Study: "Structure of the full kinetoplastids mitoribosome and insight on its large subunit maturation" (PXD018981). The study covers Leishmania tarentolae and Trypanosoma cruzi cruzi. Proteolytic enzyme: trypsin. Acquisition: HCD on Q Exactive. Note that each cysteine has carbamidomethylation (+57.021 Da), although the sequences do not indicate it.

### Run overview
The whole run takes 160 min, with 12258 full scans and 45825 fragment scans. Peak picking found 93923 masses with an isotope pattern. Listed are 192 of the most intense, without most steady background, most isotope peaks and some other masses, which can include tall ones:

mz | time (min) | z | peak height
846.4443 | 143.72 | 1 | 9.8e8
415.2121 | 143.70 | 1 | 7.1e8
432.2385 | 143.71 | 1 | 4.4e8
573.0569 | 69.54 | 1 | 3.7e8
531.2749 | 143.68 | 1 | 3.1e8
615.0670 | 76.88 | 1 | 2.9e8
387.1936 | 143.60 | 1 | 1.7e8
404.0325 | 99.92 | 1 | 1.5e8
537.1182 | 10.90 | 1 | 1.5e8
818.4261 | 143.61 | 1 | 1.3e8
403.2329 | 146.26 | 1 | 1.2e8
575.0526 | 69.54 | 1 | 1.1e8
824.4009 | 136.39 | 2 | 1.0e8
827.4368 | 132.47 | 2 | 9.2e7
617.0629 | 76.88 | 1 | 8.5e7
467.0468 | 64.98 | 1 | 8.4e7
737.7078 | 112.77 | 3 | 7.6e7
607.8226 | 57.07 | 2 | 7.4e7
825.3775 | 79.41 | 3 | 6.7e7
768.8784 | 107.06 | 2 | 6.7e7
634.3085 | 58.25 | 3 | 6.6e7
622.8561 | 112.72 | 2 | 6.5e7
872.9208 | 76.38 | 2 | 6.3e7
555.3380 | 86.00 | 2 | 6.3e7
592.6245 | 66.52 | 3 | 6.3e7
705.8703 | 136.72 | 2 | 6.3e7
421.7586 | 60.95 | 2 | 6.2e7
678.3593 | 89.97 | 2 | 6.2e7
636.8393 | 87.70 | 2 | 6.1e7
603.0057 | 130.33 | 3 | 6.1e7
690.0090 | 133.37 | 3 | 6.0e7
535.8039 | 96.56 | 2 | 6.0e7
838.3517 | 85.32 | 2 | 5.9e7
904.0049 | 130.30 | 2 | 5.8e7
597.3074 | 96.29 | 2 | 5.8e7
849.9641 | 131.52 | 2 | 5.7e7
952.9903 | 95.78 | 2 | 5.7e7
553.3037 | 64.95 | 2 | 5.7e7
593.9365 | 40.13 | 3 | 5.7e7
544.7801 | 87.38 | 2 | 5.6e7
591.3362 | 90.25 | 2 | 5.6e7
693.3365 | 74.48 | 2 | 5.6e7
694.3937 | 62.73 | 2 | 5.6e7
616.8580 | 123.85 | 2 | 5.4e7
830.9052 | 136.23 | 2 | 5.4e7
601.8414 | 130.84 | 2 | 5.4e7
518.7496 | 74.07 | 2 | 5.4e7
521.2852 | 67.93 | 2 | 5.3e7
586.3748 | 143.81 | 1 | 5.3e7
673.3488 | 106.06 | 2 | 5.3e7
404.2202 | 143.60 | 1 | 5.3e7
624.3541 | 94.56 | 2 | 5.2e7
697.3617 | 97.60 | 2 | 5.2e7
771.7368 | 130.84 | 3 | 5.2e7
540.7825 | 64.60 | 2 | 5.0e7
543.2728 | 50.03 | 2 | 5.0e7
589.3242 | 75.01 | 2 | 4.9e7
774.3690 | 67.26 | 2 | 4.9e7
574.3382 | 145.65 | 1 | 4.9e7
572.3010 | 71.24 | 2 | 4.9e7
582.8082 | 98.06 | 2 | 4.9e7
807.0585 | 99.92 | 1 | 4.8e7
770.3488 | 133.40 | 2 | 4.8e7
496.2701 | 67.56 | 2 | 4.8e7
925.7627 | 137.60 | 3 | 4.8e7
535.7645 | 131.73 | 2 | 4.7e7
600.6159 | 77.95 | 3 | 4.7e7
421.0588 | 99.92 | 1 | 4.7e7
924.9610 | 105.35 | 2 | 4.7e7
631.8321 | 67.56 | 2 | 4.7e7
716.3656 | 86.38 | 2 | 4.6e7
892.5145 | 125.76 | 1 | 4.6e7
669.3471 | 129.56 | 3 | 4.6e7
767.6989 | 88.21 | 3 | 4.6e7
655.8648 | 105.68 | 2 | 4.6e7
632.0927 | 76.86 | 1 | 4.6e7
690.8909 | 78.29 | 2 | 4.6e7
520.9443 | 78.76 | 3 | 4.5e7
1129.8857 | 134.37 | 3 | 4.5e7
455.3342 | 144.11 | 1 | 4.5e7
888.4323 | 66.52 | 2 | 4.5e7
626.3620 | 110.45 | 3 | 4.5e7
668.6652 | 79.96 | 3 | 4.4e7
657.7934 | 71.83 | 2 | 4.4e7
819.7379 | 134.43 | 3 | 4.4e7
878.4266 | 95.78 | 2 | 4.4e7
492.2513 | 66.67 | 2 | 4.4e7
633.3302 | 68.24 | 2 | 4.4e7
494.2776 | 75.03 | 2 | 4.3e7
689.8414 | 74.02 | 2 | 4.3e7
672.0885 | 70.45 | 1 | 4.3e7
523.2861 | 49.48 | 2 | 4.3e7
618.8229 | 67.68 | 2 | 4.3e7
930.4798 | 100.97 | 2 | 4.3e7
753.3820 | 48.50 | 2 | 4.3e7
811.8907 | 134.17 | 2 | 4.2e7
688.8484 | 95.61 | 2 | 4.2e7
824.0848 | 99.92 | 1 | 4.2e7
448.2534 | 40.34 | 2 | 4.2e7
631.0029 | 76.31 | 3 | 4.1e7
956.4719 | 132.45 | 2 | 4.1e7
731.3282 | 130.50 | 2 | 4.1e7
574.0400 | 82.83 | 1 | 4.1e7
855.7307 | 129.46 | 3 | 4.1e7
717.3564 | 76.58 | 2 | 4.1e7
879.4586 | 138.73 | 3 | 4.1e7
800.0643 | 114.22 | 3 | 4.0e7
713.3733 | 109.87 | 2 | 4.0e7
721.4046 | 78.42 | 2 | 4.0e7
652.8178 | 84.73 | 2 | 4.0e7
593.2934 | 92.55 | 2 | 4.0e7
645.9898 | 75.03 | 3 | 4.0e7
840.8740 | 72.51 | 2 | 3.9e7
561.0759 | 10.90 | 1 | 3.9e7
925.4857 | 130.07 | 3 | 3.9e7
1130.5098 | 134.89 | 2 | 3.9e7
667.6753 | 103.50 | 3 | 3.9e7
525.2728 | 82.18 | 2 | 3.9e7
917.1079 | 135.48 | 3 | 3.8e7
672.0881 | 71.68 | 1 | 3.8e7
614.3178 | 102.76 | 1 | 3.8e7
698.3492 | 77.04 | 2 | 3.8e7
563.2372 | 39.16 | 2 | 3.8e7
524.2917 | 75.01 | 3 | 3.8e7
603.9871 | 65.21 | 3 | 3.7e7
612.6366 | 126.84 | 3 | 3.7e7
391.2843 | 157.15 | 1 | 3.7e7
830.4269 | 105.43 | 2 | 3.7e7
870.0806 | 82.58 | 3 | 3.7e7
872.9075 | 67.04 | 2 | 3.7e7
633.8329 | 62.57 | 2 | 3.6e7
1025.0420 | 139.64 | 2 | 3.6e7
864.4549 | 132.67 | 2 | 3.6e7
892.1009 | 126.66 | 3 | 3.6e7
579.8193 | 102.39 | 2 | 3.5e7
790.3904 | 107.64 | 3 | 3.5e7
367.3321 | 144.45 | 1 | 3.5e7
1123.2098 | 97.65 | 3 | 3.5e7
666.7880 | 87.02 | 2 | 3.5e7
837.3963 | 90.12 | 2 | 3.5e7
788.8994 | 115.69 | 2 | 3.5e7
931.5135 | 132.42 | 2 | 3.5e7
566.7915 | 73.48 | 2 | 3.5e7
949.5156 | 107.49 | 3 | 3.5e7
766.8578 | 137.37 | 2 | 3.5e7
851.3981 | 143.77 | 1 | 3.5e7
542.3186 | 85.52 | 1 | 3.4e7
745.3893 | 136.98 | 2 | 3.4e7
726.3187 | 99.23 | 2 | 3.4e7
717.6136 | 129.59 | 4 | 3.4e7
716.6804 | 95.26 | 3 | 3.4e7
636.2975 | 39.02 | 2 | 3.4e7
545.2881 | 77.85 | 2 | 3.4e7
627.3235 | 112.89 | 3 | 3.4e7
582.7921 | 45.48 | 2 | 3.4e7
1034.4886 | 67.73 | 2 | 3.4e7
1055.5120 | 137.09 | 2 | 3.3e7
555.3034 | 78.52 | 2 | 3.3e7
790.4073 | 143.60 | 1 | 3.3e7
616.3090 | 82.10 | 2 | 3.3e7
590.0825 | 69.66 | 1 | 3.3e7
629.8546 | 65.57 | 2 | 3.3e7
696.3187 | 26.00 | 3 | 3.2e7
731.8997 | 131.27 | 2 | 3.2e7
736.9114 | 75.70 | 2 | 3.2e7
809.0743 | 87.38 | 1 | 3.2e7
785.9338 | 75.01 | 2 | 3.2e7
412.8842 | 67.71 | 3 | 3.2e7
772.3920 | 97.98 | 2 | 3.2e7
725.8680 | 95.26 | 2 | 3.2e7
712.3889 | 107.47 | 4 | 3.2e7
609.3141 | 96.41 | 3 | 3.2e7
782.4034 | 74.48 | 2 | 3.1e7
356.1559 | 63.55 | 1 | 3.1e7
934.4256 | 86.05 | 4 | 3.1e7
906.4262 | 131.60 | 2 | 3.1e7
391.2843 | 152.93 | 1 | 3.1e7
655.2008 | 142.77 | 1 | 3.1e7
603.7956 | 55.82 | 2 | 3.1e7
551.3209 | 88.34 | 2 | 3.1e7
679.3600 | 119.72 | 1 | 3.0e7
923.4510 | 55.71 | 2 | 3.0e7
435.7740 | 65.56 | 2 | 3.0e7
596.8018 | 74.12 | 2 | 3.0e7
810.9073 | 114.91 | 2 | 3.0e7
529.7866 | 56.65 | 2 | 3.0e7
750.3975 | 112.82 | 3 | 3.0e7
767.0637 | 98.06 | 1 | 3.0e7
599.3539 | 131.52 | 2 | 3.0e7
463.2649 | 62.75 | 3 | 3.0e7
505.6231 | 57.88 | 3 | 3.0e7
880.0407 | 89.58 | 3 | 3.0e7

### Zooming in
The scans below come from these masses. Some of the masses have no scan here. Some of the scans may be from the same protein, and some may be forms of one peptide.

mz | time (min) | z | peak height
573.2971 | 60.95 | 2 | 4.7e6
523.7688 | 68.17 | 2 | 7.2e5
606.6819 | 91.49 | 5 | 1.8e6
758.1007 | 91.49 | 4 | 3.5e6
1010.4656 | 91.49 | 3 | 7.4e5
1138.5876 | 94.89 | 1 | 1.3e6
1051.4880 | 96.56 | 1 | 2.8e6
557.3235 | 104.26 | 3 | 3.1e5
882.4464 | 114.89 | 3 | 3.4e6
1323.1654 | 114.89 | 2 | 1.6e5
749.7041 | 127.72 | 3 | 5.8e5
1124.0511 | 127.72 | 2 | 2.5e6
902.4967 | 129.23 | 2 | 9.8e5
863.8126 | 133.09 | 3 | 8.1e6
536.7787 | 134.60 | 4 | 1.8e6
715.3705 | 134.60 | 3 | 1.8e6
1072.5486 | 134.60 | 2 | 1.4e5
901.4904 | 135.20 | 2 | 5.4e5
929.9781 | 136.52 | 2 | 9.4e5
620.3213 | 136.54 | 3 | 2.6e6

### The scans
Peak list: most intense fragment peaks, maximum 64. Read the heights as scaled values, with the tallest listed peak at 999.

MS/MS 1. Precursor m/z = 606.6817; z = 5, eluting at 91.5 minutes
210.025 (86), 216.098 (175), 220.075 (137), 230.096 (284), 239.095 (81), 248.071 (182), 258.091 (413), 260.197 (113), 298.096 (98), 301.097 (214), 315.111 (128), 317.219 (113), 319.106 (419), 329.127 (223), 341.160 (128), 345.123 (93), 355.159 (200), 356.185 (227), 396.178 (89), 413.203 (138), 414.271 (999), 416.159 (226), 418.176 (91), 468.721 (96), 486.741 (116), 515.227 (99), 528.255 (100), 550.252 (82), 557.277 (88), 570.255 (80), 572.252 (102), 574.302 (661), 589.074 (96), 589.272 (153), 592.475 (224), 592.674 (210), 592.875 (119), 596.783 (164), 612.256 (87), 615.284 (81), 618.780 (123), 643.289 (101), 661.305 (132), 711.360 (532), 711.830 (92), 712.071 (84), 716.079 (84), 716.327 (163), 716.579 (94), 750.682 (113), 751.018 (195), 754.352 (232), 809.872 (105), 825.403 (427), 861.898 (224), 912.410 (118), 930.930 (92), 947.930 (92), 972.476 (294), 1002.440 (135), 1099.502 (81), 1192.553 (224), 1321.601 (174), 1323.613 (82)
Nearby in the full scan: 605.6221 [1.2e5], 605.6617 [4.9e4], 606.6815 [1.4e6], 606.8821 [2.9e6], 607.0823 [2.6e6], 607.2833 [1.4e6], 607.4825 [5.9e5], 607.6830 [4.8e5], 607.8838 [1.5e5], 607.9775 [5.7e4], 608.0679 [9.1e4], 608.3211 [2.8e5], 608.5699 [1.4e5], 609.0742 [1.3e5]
First choice: APCSAVGHGGIYHSQSVEGYFNHCPGLK [0.98]
Protein: 3-methyl-2-oxobutanoate dehydrogenase (2-methylpropanoyl-transferring) (LtaPh_3501600, A0A640KSL7)
Fragment ions:
260.197,y2
317.219,y3
414.271,y4
574.302,y5
711.360,y6
356.185,y6 2+
825.403,y7
413.203,y7 2+
972.476,y8
486.741,y8 2+
1192.553,y10
596.783,y10 2+
1321.601,y11
661.305,y11 2+
754.352,y13 2+
861.898,y15 2+
750.682,y20 3+
592.475,y27 5+
329.127,b3
416.159,b4
643.289,b7
947.930,b19 2+
557.277,y5-NH3
809.872,y14-NH3 2+
216.098,SQ internal
220.075,CS-CO internal
230.096,PC-CO internal
248.071,CS internal
258.091,PC internal
298.096,HC internal
301.097,CSA-H2O internal
315.111,CPG internal
319.106,CSA internal
345.123,PCS internal
418.176,CSAV internal
515.227,PCSAV internal
572.252,PCSAVG internal
592.674,y27 5+ isotope
592.875,y27 5+ 2nd isotope
751.018,y20 3+ isotope

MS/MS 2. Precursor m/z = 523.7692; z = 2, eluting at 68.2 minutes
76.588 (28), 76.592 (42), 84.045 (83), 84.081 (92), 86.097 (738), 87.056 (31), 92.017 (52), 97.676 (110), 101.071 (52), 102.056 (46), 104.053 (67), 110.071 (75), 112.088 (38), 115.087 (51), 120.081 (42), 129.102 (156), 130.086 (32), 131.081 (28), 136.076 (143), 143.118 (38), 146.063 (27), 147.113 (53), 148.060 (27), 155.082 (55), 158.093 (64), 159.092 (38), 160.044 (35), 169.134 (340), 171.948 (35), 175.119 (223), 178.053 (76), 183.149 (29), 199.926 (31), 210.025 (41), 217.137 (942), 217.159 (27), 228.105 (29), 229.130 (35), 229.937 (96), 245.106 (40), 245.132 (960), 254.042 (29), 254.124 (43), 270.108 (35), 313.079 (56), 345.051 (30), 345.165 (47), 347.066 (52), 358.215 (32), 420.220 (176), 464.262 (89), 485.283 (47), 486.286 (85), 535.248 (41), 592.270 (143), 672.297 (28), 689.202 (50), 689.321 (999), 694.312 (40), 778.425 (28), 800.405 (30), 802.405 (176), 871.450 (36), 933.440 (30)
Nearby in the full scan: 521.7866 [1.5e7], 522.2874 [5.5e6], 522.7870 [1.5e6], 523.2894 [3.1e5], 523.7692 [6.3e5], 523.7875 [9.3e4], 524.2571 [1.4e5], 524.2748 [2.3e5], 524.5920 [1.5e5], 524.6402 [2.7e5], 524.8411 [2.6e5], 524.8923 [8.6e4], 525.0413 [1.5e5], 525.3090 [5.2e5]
First choice: IMLPGDSTGR [0.99]
Protein: 40S ribosomal protein S3 (LtaPh_3310100, A0A640KDX9)
Fragment ions:
175.119,y1
420.220,y4
535.248,y5
592.270,y6
689.321,y7
345.165,y7 2+
802.405,y8
933.440,y9
245.132,b2
358.215,b3
158.093,y1-NH3
672.297,y7-NH3
217.137,a2
155.082,PG internal
270.108,PGD internal
86.097,immonium L/I
104.053,immonium M
112.088,immonium R-NH3

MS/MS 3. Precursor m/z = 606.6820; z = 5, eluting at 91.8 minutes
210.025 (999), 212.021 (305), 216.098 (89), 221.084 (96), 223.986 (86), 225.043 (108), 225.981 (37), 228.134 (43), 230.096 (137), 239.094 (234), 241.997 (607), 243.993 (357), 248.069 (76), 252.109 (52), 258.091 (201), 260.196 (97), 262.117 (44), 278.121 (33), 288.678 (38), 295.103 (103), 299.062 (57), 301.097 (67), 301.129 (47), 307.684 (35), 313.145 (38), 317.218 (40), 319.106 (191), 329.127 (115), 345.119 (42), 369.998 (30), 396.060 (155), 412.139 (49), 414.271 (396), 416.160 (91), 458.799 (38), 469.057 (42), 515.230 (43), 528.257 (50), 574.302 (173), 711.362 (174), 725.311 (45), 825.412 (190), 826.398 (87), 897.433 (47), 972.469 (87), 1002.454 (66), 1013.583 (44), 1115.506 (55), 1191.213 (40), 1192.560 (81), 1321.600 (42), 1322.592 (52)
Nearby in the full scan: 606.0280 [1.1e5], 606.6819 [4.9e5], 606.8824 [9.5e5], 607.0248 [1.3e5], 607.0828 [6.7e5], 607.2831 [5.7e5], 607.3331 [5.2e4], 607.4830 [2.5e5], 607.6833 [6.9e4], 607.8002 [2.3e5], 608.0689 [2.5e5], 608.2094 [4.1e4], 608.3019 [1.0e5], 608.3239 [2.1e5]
The same precursor as scan 1 and at about the same time. The peaks in common include scan 1's y3, y4, y5, y6, y7, y8, y10 and y11.
First choice: APCSAVGHGGIYHSQSVEGYFNHCPGLK [0.90]
Protein: 3-methyl-2-oxobutanoate dehydrogenase (2-methylpropanoyl-transferring) (LtaPh_3501600, A0A640KSL7)
Fragment ions:
260.196,y2
317.218,y3
414.271,y4
574.302,y5
711.362,y6
825.412,y7
972.469,y8
1192.560,y10
1321.600,y11
329.127,b3
416.160,b4
301.129,a3
228.134,AVG internal
252.109,GHG internal
301.097,CSA-H2O internal
319.106,CSA internal
412.139,NHC internal
515.230,PCSAV internal
1322.592,y11 isotope

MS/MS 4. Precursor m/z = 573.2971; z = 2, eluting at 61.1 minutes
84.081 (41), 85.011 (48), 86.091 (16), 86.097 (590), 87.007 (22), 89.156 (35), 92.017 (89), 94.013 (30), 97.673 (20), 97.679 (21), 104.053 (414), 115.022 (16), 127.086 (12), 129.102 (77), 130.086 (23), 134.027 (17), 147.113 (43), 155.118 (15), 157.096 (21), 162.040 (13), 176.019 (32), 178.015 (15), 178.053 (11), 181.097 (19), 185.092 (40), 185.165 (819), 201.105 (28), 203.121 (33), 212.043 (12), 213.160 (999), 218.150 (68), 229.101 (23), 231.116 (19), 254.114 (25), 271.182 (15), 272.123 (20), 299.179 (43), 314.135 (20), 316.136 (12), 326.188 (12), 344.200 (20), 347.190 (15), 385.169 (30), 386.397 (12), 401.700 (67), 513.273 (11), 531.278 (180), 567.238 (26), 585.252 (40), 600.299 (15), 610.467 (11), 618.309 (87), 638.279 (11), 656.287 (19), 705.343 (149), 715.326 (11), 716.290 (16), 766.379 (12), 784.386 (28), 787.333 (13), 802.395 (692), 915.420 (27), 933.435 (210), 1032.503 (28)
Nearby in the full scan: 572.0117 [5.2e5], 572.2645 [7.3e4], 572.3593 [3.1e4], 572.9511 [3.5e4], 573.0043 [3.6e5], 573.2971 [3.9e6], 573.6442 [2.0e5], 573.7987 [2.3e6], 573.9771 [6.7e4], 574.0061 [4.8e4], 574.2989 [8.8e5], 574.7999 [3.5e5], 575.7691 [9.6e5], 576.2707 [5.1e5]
First choice: IVMPSSPSEAK [0.99]
Protein: 3-methyl-2-oxobutanoate dehydrogenase (2-methylpropanoyl-transferring) (LtaPh_3501600, A0A640KSL7)
Fragment ions:
147.113,y1
218.150,y2
347.190,y3
531.278,y5
618.309,y6
705.343,y7
802.395,y8
401.700,y8 2+
933.435,y9
1032.503,y10
213.160,b2
344.200,b3
129.102,y1-H2O
130.086,y1-NH3
600.299,y6-H2O
784.386,y8-H2O
915.420,y9-H2O
326.188,b3-H2O
185.165,a2
157.096,PS-CO internal
185.092,PS internal
201.105,MP-CO internal
203.121,VM-CO internal
229.101,MP internal
231.116,VM internal
254.114,PSS-H2O internal
272.123,PSS internal
314.135,PSE internal
385.169,PSEA internal
585.252,PSSPSE internal
84.081,immonium K-NH3
86.097,immonium L/I
104.053,immonium M

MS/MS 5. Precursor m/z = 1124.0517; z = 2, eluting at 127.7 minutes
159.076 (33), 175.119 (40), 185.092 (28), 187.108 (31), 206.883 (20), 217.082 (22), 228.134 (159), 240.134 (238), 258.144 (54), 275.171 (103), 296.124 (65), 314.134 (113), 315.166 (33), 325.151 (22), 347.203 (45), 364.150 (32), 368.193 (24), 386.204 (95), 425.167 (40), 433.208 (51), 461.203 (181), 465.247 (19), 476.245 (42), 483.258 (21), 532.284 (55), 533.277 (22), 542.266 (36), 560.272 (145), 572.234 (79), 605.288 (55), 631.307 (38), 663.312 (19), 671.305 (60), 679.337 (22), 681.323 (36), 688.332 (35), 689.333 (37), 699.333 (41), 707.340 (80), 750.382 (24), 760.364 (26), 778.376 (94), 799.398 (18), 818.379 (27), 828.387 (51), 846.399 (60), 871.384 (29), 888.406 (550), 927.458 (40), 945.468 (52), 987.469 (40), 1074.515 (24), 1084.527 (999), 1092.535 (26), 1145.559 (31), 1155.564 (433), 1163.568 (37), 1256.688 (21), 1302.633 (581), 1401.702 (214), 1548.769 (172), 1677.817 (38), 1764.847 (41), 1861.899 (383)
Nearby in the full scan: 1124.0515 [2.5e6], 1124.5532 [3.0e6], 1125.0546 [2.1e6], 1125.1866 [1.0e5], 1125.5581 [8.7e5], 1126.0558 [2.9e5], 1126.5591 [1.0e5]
First choice: ASVQPSEFVFAPVPGEEEATR [0.99]
Protein: 3-methyl-2-oxobutanoate dehydrogenase (2-methylpropanoyl-transferring) (LtaPh_3501600, A0A640KSL7)
Fragment ions:
175.119,y1
347.203,y3
476.245,y4
605.288,y5
888.406,y8
987.469,y9
1084.527,y10
1155.564,y11
1302.633,y12
1401.702,y13
1548.769,y14
1677.817,y15
1764.847,y16
1861.899,y17
159.076,b2
258.144,b3
386.204,b4
483.258,b5
699.333,b7
846.399,b8
945.468,b9
1092.535,b10
1163.568,b11
871.384,y8-NH3
240.134,b3-H2O
368.193,b4-H2O
465.247,b5-H2O
681.323,b7-H2O
828.387,b8-H2O
927.458,b9-H2O
1145.559,b11-H2O
185.092,PS internal
187.108,SV internal
217.082,SE internal
228.134,VQ internal
296.124,PSE-H2O internal
314.134,PSE internal
315.166,SVQ internal
364.150,SEF internal
461.203,PSEF internal
560.272,PSEFV internal
707.340,PSEFVF internal

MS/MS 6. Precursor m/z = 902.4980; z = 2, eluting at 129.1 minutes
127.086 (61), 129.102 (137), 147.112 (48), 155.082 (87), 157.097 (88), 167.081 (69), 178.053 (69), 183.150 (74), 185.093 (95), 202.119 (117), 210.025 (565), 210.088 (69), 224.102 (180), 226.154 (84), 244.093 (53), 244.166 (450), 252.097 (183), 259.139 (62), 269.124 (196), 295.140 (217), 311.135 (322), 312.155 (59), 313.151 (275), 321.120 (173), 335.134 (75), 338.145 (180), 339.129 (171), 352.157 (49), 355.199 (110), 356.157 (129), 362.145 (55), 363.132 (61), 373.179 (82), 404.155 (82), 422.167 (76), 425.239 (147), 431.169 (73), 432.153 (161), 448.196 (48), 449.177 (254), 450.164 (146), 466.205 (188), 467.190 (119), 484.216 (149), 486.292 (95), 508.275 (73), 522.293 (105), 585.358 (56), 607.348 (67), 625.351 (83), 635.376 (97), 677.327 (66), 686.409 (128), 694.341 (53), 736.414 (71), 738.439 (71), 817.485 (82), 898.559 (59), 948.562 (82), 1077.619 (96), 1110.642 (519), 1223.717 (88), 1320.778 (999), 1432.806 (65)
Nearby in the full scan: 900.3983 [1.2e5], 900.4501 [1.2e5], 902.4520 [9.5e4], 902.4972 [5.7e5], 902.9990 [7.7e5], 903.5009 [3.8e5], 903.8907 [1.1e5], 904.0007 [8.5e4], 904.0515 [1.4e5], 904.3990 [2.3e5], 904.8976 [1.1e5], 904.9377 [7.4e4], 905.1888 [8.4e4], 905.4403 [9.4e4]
First choice: NGPSQPLPDVITVIEPK [0.99]
Protein: 40S ribosomal protein S3 (LtaPh_3310100, A0A640KDX9)
Fragment ions:
147.112,y1
244.166,y2
486.292,y4
585.358,y5
686.409,y6
898.559,y8
1110.642,y10
1223.717,y11
1320.778,y12
269.124,b3
356.157,b4
484.216,b5
694.341,b7
129.102,y1-H2O
226.154,y2-H2O
355.199,y3-H2O
252.097,b3-NH3
338.145,b4-H2O
339.129,b4-NH3
466.205,b5-H2O
467.190,b5-NH3
677.327,b7-NH3
127.086,GP-CO internal
155.082,GP internal
157.097,PS-CO internal
167.081,PS-H2O internal
185.093,PS internal
295.140,PSQ-H2O internal
312.155,PDV internal
313.151,PSQ internal
425.239,LPDV internal
522.293,PLPDV internal
625.351,PDVITV internal
635.376,PLPDVI internal

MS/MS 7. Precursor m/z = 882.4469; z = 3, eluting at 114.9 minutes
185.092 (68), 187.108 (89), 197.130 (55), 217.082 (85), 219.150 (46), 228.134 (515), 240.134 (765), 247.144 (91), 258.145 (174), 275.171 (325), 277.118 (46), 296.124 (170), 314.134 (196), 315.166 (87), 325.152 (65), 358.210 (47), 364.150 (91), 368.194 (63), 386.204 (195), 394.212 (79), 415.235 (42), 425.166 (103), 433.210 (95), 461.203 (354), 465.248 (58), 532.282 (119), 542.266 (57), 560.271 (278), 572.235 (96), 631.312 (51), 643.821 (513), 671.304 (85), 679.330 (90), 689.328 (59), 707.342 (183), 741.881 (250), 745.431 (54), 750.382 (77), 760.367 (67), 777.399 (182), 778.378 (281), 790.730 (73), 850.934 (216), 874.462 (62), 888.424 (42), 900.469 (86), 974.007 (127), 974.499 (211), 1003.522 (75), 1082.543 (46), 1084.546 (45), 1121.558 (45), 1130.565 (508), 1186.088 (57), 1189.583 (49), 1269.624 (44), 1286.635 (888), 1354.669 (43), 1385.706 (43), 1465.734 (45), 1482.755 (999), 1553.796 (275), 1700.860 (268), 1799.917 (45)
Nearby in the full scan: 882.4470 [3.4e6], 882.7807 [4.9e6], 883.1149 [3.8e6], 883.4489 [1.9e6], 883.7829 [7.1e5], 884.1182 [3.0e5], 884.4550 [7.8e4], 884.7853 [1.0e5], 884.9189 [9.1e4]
Relative to scan 5, this peptide measures about 398.23 Da heavier. The peaks in common include scan 5's b3 and b4. Shifted by that mass: scan 5's y3 to 745.431 (y7 here), y5 to 1003.522 (y9 here), y8 to 1286.635 (y12 here), y9 to 1385.706 (y13 here), y10 to 1482.755 (y14 here).
First choice: ASVQPSEFVFAPVPGEEEATRNGVK [0.99]
Protein: 3-methyl-2-oxobutanoate dehydrogenase (2-methylpropanoyl-transferring) (LtaPh_3501600, A0A640KSL7)
Fragment ions:
745.431,y7
1003.522,y9
1189.583,y11
1286.635,y12
643.821,y12 2+
1385.706,y13
1482.755,y14
741.881,y14 2+
1553.796,y15
777.399,y15 2+
1700.860,y16
850.934,y16 2+
1799.917,y17
900.469,y17 2+
974.007,y18 2+
1130.565,y21 2+
258.145,b3
386.204,b4
1465.734,y14-NH3
1121.558,y21-H2O 2+
1186.088,y22-NH3 2+
240.134,b3-H2O
368.194,b4-H2O
465.248,b5-H2O
358.210,a4
185.092,PS internal
187.108,SV internal
197.130,PV internal
217.082,SE internal
219.150,FV-CO internal
228.134,VQ internal
247.144,FV internal
277.118,EF internal
296.124,PSE-H2O internal
314.134,PSE internal
315.166,SVQ internal
364.150,SEF internal
394.212,FVF internal
415.235,VFAP internal
461.203,PSEF internal
560.271,PSEFV internal
707.342,PSEFVF internal

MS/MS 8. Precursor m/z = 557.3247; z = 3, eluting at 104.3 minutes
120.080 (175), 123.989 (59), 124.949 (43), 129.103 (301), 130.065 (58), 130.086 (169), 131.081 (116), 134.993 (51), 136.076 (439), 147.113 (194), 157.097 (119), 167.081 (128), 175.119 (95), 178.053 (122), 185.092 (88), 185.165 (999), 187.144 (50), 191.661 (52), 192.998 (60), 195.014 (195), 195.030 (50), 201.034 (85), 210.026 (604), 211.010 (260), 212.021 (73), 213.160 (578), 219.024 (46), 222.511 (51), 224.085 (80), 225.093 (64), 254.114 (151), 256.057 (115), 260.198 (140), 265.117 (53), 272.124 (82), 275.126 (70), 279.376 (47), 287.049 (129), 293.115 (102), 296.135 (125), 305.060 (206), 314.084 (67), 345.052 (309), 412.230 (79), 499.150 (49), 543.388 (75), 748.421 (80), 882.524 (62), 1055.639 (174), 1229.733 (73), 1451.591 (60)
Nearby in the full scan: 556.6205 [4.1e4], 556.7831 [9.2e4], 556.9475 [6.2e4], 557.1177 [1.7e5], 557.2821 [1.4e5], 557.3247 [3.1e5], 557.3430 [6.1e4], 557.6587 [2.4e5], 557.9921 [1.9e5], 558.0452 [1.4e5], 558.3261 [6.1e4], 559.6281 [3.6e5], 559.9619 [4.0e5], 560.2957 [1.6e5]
Against scan 4, this peptide measures about 524.37 Da heavier. Recurring here: scan 4's b2 and y1. Moved by the same mass: scan 4's y5 to 1055.639 (y10 here).
First choice: IVMPSSPSEAKGLLLK [0.90]
Protein: 3-methyl-2-oxobutanoate dehydrogenase (2-methylpropanoyl-transferring) (LtaPh_3501600, A0A640KSL7)
Fragment ions:
147.113,y1
260.198,y2
187.144,y3 2+
543.388,y5
1055.639,y10
213.160,b2
129.103,y1-H2O
130.086,y1-NH3
185.165,a2
254.114,PSS-H2O internal
272.124,PSS internal

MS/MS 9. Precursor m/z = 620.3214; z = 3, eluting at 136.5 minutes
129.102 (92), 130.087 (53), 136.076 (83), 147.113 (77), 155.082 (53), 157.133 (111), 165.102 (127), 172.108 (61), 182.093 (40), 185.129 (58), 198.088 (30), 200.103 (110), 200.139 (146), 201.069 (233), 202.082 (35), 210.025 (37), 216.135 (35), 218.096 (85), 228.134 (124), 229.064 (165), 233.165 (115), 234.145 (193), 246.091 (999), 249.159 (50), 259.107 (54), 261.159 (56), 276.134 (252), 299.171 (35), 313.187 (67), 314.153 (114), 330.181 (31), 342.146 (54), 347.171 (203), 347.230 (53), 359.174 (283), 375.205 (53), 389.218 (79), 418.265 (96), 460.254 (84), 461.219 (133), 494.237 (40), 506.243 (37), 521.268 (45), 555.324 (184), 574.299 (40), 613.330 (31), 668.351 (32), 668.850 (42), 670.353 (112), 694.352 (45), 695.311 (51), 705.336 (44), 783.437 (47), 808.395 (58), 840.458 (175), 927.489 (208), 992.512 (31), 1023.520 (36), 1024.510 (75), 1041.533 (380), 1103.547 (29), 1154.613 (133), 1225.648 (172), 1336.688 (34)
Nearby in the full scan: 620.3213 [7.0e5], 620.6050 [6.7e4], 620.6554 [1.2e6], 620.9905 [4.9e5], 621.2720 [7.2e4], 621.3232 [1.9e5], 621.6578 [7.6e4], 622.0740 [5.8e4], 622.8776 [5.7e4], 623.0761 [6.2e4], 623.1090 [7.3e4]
First choice: MNLFQAINSGLDHALSK [0.99]
Protein: 3-methyl-2-oxobutanoate dehydrogenase (2-methylpropanoyl-transferring) (LtaPh_3501600, A0A640KSL7)
Fragment ions:
147.113,y1
234.145,y2
347.230,y3
418.265,y4
555.324,y5
670.353,y6
783.437,y7
840.458,y8
927.489,y9
1041.533,y10
521.268,y10 2+
1154.613,y11
1225.648,y12
613.330,y12 2+
246.091,b2
359.174,b3
506.243,b4
705.336,b6
129.102,y1-H2O
130.087,y1-NH3
216.135,y2-H2O
1023.520,y10-H2O
1024.510,y10-NH3
1336.688,y13-NH3
668.351,y13-H2O 2+
668.850,y13-NH3 2+
229.064,b2-NH3
342.146,b3-NH3
218.096,a2
157.133,AI-CO internal
172.108,QA-CO internal
185.129,AI internal
200.103,QA internal
200.139,NL-CO internal
202.082,NS internal
228.134,NL internal
233.165,LF-CO internal
261.159,LF internal
276.134,FQ internal
299.171,AIN internal
313.187,QAI internal
347.171,FQA internal
375.205,NLF internal
389.218,LFQ internal
460.254,LFQA internal

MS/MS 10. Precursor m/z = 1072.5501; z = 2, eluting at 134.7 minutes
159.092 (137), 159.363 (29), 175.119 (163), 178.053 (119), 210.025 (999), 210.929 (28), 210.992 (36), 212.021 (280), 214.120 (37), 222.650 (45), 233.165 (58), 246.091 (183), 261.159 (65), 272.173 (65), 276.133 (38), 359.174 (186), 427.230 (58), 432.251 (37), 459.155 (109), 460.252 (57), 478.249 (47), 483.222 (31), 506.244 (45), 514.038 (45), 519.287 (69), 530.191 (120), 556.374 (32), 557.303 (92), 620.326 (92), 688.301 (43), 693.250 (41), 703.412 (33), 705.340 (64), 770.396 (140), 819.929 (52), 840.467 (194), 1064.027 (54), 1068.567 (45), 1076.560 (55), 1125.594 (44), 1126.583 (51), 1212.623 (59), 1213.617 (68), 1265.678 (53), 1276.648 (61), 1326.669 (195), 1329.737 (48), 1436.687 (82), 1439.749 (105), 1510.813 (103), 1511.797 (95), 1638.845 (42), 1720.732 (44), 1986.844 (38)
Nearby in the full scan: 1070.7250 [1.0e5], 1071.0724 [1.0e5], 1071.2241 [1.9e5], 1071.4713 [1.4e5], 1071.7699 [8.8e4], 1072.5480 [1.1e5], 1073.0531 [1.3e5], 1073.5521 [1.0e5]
Relative to scan 9, the neutral mass is about 285.14 Da heavier. Recurring here: scan 9's b2, b3, b4 and b6. Shifted by that mass: that scan's y1 to 432.251 (y3 here), y2 to 519.287 (y4 here), y4 to 703.412 (y6 here), y5 to 840.467 (y7 here), y7 to 1068.567 (y9 here).
First choice: MNLFQAINSGLDHALSKER [0.99]
Protein: 3-methyl-2-oxobutanoate dehydrogenase (2-methylpropanoyl-transferring) (LtaPh_3501600, A0A640KSL7)
Fragment ions:
175.119,y1
432.251,y3
519.287,y4
703.412,y6
840.467,y7
1068.567,y9
1125.594,y10
1212.623,y11
1326.669,y12
1439.749,y13
1510.813,y14
1638.845,y15
819.929,y15 2+
246.091,b2
359.174,b3
506.244,b4
705.340,b6
688.301,b6-NH3
478.249,a4
1064.027,parent-NH3 2+
427.230,QAIN internal
460.252,LFQA internal
1213.617,y11 isotope

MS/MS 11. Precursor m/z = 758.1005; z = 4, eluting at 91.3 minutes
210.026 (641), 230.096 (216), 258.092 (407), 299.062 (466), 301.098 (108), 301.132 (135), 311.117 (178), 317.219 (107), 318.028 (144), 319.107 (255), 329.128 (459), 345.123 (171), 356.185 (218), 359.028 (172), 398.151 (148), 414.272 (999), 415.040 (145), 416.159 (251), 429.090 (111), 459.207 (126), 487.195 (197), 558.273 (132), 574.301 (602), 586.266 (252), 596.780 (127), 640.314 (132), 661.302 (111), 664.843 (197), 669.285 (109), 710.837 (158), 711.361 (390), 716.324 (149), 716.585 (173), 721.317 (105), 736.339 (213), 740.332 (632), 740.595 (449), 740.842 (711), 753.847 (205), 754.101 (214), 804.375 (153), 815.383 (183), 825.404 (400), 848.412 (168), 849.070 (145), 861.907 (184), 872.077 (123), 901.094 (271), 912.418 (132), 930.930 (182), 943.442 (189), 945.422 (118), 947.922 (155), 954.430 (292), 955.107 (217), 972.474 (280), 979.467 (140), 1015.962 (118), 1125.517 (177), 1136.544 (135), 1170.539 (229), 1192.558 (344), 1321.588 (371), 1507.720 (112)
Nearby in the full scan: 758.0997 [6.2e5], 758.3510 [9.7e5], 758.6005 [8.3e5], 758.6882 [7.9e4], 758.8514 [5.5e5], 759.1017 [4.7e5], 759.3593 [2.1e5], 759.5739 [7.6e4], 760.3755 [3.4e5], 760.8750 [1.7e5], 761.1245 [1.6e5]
The same neutral mass as scan 3, in a different charge state. Recurring here: that scan's y3, y4, y5, y6, y7, y8, y10 and y11.
First choice: APCSAVGHGGIYHSQSVEGYFNHCPGLK [0.99]
Protein: 3-methyl-2-oxobutanoate dehydrogenase (2-methylpropanoyl-transferring) (LtaPh_3501600, A0A640KSL7)
Fragment ions:
317.219,y3
414.272,y4
574.301,y5
711.361,y6
356.185,y6 2+
825.404,y7
972.474,y8
1192.558,y10
596.780,y10 2+
1321.588,y11
661.302,y11 2+
710.837,y12 2+
1507.720,y13
861.907,y15 2+
1125.517,y20 2+
815.383,y22 3+
848.412,y23 3+
872.077,y24 3+
901.094,y25 3+
954.430,y26 3+
329.128,b3
416.159,b4
487.195,b5
586.266,b6
1170.539,b12
947.922,b19 2+
311.117,b3-H2O
398.151,b4-H2O
301.132,a3
558.273,a6
753.847,parent-NH3 4+
230.096,PC-CO internal
258.092,PC internal
301.098,CSA-H2O internal
319.107,CSA internal
345.123,PCS internal
754.101,parent-NH3 4+ isotope

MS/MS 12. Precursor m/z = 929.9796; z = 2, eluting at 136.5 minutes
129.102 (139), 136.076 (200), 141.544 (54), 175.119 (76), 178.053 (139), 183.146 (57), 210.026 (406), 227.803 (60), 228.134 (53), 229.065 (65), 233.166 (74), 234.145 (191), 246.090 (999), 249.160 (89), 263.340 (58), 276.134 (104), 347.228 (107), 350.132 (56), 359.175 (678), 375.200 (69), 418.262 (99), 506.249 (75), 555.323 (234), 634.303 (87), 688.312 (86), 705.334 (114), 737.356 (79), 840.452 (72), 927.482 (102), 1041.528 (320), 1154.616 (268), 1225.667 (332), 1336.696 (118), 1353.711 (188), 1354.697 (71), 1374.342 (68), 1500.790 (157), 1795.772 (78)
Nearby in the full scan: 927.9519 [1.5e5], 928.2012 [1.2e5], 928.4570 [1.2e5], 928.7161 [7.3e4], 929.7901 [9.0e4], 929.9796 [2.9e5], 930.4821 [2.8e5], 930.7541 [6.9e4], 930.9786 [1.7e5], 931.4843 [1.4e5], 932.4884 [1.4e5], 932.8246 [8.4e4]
The same neutral mass as scan 9, in a different charge state and at about the same time. Shared peaks include scan 9's y3, y4, y5, y8, y9, y10, y11 and y12.
First choice: MNLFQAINSGLDHALSK [0.99]
Protein: 3-methyl-2-oxobutanoate dehydrogenase (2-methylpropanoyl-transferring) (LtaPh_3501600, A0A640KSL7)
Fragment ions:
234.145,y2
347.228,y3
418.262,y4
555.323,y5
840.452,y8
927.482,y9
1041.528,y10
1154.616,y11
1225.667,y12
1353.711,y13
1500.790,y14
246.090,b2
359.175,b3
506.249,b4
634.303,b5
705.334,b6
129.102,y1-H2O
1336.696,y13-NH3
229.065,b2-NH3
688.312,b6-NH3
228.134,NL internal
276.134,FQ internal
375.200,NLF internal

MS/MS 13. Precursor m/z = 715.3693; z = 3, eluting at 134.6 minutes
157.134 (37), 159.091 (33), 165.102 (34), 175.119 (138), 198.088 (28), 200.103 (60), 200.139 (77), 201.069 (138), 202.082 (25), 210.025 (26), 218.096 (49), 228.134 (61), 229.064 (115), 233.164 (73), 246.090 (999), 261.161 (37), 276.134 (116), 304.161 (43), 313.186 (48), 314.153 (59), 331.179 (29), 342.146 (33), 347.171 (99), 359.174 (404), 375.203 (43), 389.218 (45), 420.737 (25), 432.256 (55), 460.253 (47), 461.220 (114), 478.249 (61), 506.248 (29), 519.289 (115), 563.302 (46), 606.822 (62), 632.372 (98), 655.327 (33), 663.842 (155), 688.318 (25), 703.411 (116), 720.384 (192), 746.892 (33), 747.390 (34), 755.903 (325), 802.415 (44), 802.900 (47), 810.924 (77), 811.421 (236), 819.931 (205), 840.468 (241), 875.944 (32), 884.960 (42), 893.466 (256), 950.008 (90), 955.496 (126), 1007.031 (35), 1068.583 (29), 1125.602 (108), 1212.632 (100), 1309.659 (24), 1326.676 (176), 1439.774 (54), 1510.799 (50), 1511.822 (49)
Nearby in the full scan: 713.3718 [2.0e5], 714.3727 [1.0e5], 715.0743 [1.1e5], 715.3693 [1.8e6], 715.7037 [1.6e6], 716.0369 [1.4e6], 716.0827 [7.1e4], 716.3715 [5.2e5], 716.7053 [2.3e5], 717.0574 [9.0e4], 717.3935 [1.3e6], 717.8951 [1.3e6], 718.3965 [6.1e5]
The same neutral mass as scan 10, in a different charge state and at about the same time. The peaks in common include scan 10's y6, y7, y9, y10, y11, y12, y14 and y15 2+.
First choice: MNLFQAINSGLDHALSKER [0.99]
Protein: 3-methyl-2-oxobutanoate dehydrogenase (2-methylpropanoyl-transferring) (LtaPh_3501600, A0A640KSL7)
Fragment ions:
175.119,y1
304.161,y2
432.256,y3
519.289,y4
632.372,y5
703.411,y6
840.468,y7
420.737,y7 2+
955.496,y8
478.249,y8 2+
1068.583,y9
1125.602,y10
563.302,y10 2+
1212.632,y11
606.822,y11 2+
1326.676,y12
663.842,y12 2+
720.384,y13 2+
1510.799,y14
755.903,y14 2+
819.931,y15 2+
893.466,y16 2+
950.008,y17 2+
1007.031,y18 2+
246.090,b2
359.174,b3
506.248,b4
1309.659,y12-NH3
655.327,y12-NH3 2+
746.892,y14-H2O 2+
747.390,y14-NH3 2+
810.924,y15-H2O 2+
811.421,y15-NH3 2+
884.960,y16-NH3 2+
229.064,b2-NH3
342.146,b3-NH3
688.318,b6-NH3
218.096,a2
331.179,a3
200.103,QA internal
200.139,NL-CO internal
202.082,NS internal
228.134,NL internal
233.164,LF-CO internal
261.161,LF internal
276.134,FQ internal
313.186,QAI internal
347.171,FQA internal
375.203,NLF internal
389.218,LFQ internal
460.253,LFQA internal

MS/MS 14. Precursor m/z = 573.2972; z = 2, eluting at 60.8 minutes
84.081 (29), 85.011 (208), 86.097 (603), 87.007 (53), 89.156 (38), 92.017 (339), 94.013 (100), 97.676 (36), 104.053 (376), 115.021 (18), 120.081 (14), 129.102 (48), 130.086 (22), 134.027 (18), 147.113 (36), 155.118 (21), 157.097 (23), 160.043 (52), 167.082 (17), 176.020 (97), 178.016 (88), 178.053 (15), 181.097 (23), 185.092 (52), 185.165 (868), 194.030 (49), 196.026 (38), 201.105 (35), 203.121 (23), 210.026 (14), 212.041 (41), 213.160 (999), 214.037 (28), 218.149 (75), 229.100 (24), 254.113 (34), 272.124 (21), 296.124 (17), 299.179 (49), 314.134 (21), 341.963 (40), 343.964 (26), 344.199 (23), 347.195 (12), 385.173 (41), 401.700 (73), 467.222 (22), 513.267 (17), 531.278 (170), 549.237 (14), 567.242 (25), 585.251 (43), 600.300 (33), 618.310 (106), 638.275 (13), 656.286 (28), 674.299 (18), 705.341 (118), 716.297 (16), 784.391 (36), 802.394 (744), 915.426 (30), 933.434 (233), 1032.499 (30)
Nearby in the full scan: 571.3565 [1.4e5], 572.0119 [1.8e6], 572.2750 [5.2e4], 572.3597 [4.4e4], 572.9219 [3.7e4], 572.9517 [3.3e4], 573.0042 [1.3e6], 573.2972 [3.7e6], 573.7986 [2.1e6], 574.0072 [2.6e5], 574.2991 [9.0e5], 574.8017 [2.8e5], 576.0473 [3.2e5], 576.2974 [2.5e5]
The same precursor as scan 4 and at about the same time. Recurring here: that scan's y3, y5, y6, y7, y8, y8 2+, y9 and y10.
First choice: IVMPSSPSEAK [0.99]
Protein: 3-methyl-2-oxobutanoate dehydrogenase (2-methylpropanoyl-transferring) (LtaPh_3501600, A0A640KSL7)
Fragment ions:
147.113,y1
218.149,y2
347.195,y3
531.278,y5
618.310,y6
705.341,y7
802.394,y8
401.700,y8 2+
933.434,y9
467.222,y9 2+
1032.499,y10
213.160,b2
344.199,b3
129.102,y1-H2O
130.086,y1-NH3
513.267,y5-H2O
600.300,y6-H2O
784.391,y8-H2O
915.426,y9-H2O
185.165,a2
157.097,PS-CO internal
167.082,PS-H2O internal
185.092,PS internal
201.105,MP-CO internal
229.100,MP internal
254.113,PSS-H2O internal
272.124,PSS internal
296.124,PSE-H2O internal
314.134,PSE internal
385.173,PSEA internal
585.251,PSSPSE internal
84.081,immonium K-NH3
86.097,immonium L/I
104.053,immonium M

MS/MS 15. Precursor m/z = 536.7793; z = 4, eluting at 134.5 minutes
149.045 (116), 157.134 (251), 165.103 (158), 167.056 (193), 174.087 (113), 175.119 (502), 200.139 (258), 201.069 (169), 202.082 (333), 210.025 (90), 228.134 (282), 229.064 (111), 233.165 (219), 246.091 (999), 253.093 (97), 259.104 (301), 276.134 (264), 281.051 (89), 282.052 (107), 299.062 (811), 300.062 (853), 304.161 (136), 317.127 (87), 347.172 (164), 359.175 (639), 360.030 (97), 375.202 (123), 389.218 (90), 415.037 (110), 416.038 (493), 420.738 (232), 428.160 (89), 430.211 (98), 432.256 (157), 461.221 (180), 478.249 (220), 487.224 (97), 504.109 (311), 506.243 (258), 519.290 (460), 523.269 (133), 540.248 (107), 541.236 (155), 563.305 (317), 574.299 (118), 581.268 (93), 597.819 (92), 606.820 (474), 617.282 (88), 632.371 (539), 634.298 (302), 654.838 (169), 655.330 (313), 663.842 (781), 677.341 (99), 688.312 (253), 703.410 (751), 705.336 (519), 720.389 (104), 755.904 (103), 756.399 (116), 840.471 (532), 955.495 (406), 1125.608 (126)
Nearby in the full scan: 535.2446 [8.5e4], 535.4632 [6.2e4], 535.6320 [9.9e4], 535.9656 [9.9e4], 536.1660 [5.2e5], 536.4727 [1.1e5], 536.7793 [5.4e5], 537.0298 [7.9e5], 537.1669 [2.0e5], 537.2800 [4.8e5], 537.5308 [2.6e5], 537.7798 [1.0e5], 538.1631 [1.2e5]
The same neutral mass as scan 13, at another charge and at about the same time. Recurring here: scan 13's y8, y8 2+, y10, y10 2+, y11 2+, y12 2+, y13 2+ and y14 2+.
First choice: MNLFQAINSGLDHALSKER [0.99]
Protein: 3-methyl-2-oxobutanoate dehydrogenase (2-methylpropanoyl-transferring) (LtaPh_3501600, A0A640KSL7)
Fragment ions:
175.119,y1
304.161,y2
432.256,y3
519.290,y4
632.371,y5
703.410,y6
840.471,y7
420.738,y7 2+
955.495,y8
478.249,y8 2+
1125.608,y10
563.305,y10 2+
606.820,y11 2+
663.842,y12 2+
720.389,y13 2+
755.904,y14 2+
246.091,b2
359.175,b3
506.243,b4
634.298,b5
705.336,b6
597.819,y11-H2O 2+
654.838,y12-H2O 2+
655.330,y12-NH3 2+
229.064,b2-NH3
688.312,b6-NH3
677.341,a6
174.087,NS-CO internal
200.139,NL-CO internal
202.082,NS internal
228.134,NL internal
253.093,DH internal
259.104,NSG internal
276.134,FQ internal
347.172,FQA internal
375.202,NLF internal
389.218,LFQ internal
756.399,y14 2+ isotope

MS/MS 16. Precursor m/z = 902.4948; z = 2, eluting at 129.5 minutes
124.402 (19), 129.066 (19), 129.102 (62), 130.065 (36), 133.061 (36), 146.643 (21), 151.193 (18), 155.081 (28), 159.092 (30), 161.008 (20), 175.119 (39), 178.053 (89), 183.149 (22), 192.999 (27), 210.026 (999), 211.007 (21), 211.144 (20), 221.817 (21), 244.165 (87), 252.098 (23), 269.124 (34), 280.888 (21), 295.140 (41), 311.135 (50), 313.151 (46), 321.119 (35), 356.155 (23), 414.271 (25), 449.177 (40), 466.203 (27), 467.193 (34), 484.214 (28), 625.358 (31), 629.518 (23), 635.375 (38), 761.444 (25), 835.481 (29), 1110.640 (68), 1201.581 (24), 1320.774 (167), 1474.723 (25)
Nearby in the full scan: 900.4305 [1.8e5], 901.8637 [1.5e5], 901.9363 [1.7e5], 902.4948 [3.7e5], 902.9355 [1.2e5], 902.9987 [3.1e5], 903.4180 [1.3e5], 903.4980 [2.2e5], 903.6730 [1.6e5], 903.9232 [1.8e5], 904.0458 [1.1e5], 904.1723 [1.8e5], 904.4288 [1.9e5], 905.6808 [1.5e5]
Same precursor as scan 6 and at about the same time. The peaks in common include scan 6's b3, b4, b5, y2, y10 and y12.
First choice: NGPSQPLPDVITVIEPK [0.90]
Protein: 40S ribosomal protein S3 (LtaPh_3310100, A0A640KDX9)
Fragment ions:
244.165,y2
1110.640,y10
1320.774,y12
269.124,b3
356.155,b4
484.214,b5
129.102,y1-H2O
252.098,b3-NH3
466.203,b5-H2O

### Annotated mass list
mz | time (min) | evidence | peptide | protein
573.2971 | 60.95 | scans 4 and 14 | IVMPSSPSEAK | 3-methyl-2-oxobutanoate dehydrogenase (2-methylpropanoyl-transferring) (A0A640KSL7)
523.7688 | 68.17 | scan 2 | IMLPGDSTGR | 40S ribosomal protein S3 (A0A640KDX9)
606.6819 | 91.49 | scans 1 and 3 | APCSAVGHGGIYHSQSVEGYFNHCPGLK | 3-methyl-2-oxobutanoate dehydrogenase (2-methylpropanoyl-transferring) (A0A640KSL7)
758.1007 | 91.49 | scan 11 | APCSAVGHGGIYHSQSVEGYFNHCPGLK | 3-methyl-2-oxobutanoate dehydrogenase (2-methylpropanoyl-transferring) (A0A640KSL7)
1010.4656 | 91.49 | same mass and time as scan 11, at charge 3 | APCSAVGHGGIYHSQSVEGYFNHCPGLK | 3-methyl-2-oxobutanoate dehydrogenase (2-methylpropanoyl-transferring) (A0A640KSL7)
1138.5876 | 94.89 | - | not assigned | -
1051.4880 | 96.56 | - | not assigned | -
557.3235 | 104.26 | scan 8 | IVMPSSPSEAKGLLLK | 3-methyl-2-oxobutanoate dehydrogenase (2-methylpropanoyl-transferring) (A0A640KSL7)
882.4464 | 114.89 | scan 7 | ASVQPSEFVFAPVPGEEEATRNGVK | 3-methyl-2-oxobutanoate dehydrogenase (2-methylpropanoyl-transferring) (A0A640KSL7)
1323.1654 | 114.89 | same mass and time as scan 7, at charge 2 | ASVQPSEFVFAPVPGEEEATRNGVK | 3-methyl-2-oxobutanoate dehydrogenase (2-methylpropanoyl-transferring) (A0A640KSL7)
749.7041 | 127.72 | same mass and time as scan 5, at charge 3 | ASVQPSEFVFAPVPGEEEATR | 3-methyl-2-oxobutanoate dehydrogenase (2-methylpropanoyl-transferring) (A0A640KSL7)
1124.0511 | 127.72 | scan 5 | ASVQPSEFVFAPVPGEEEATR | 3-methyl-2-oxobutanoate dehydrogenase (2-methylpropanoyl-transferring) (A0A640KSL7)
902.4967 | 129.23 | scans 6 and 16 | NGPSQPLPDVITVIEPK | 40S ribosomal protein S3 (A0A640KDX9)
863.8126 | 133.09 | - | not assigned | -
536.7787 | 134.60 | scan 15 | MNLFQAINSGLDHALSKER | 3-methyl-2-oxobutanoate dehydrogenase (2-methylpropanoyl-transferring) (A0A640KSL7)
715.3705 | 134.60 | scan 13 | MNLFQAINSGLDHALSKER | 3-methyl-2-oxobutanoate dehydrogenase (2-methylpropanoyl-transferring) (A0A640KSL7)
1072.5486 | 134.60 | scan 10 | MNLFQAINSGLDHALSKER | 3-methyl-2-oxobutanoate dehydrogenase (2-methylpropanoyl-transferring) (A0A640KSL7)
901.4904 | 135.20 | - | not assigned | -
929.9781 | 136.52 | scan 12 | MNLFQAINSGLDHALSK | 3-methyl-2-oxobutanoate dehydrogenase (2-methylpropanoyl-transferring) (A0A640KSL7)
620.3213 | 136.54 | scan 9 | MNLFQAINSGLDHALSK | 3-methyl-2-oxobutanoate dehydrogenase (2-methylpropanoyl-transferring) (A0A640KSL7)

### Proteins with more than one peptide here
- Scans 1, 3, 4, 5, 7, 8, 9, 10, 11, 12, 13, 14 and 15: 7 peptides of 3-methyl-2-oxobutanoate dehydrogenase (2-methylpropanoyl-transferring) (LtaPh_3501600, A0A640KSL7). These scans cover residues 24-67 and 160-203 of its 366 residues.
- Scans 2, 6 and 16: 2 peptides of 40S ribosomal protein S3 (LtaPh_3310100, A0A640KDX9). These scans cover residues 187-213 of its 219 residues.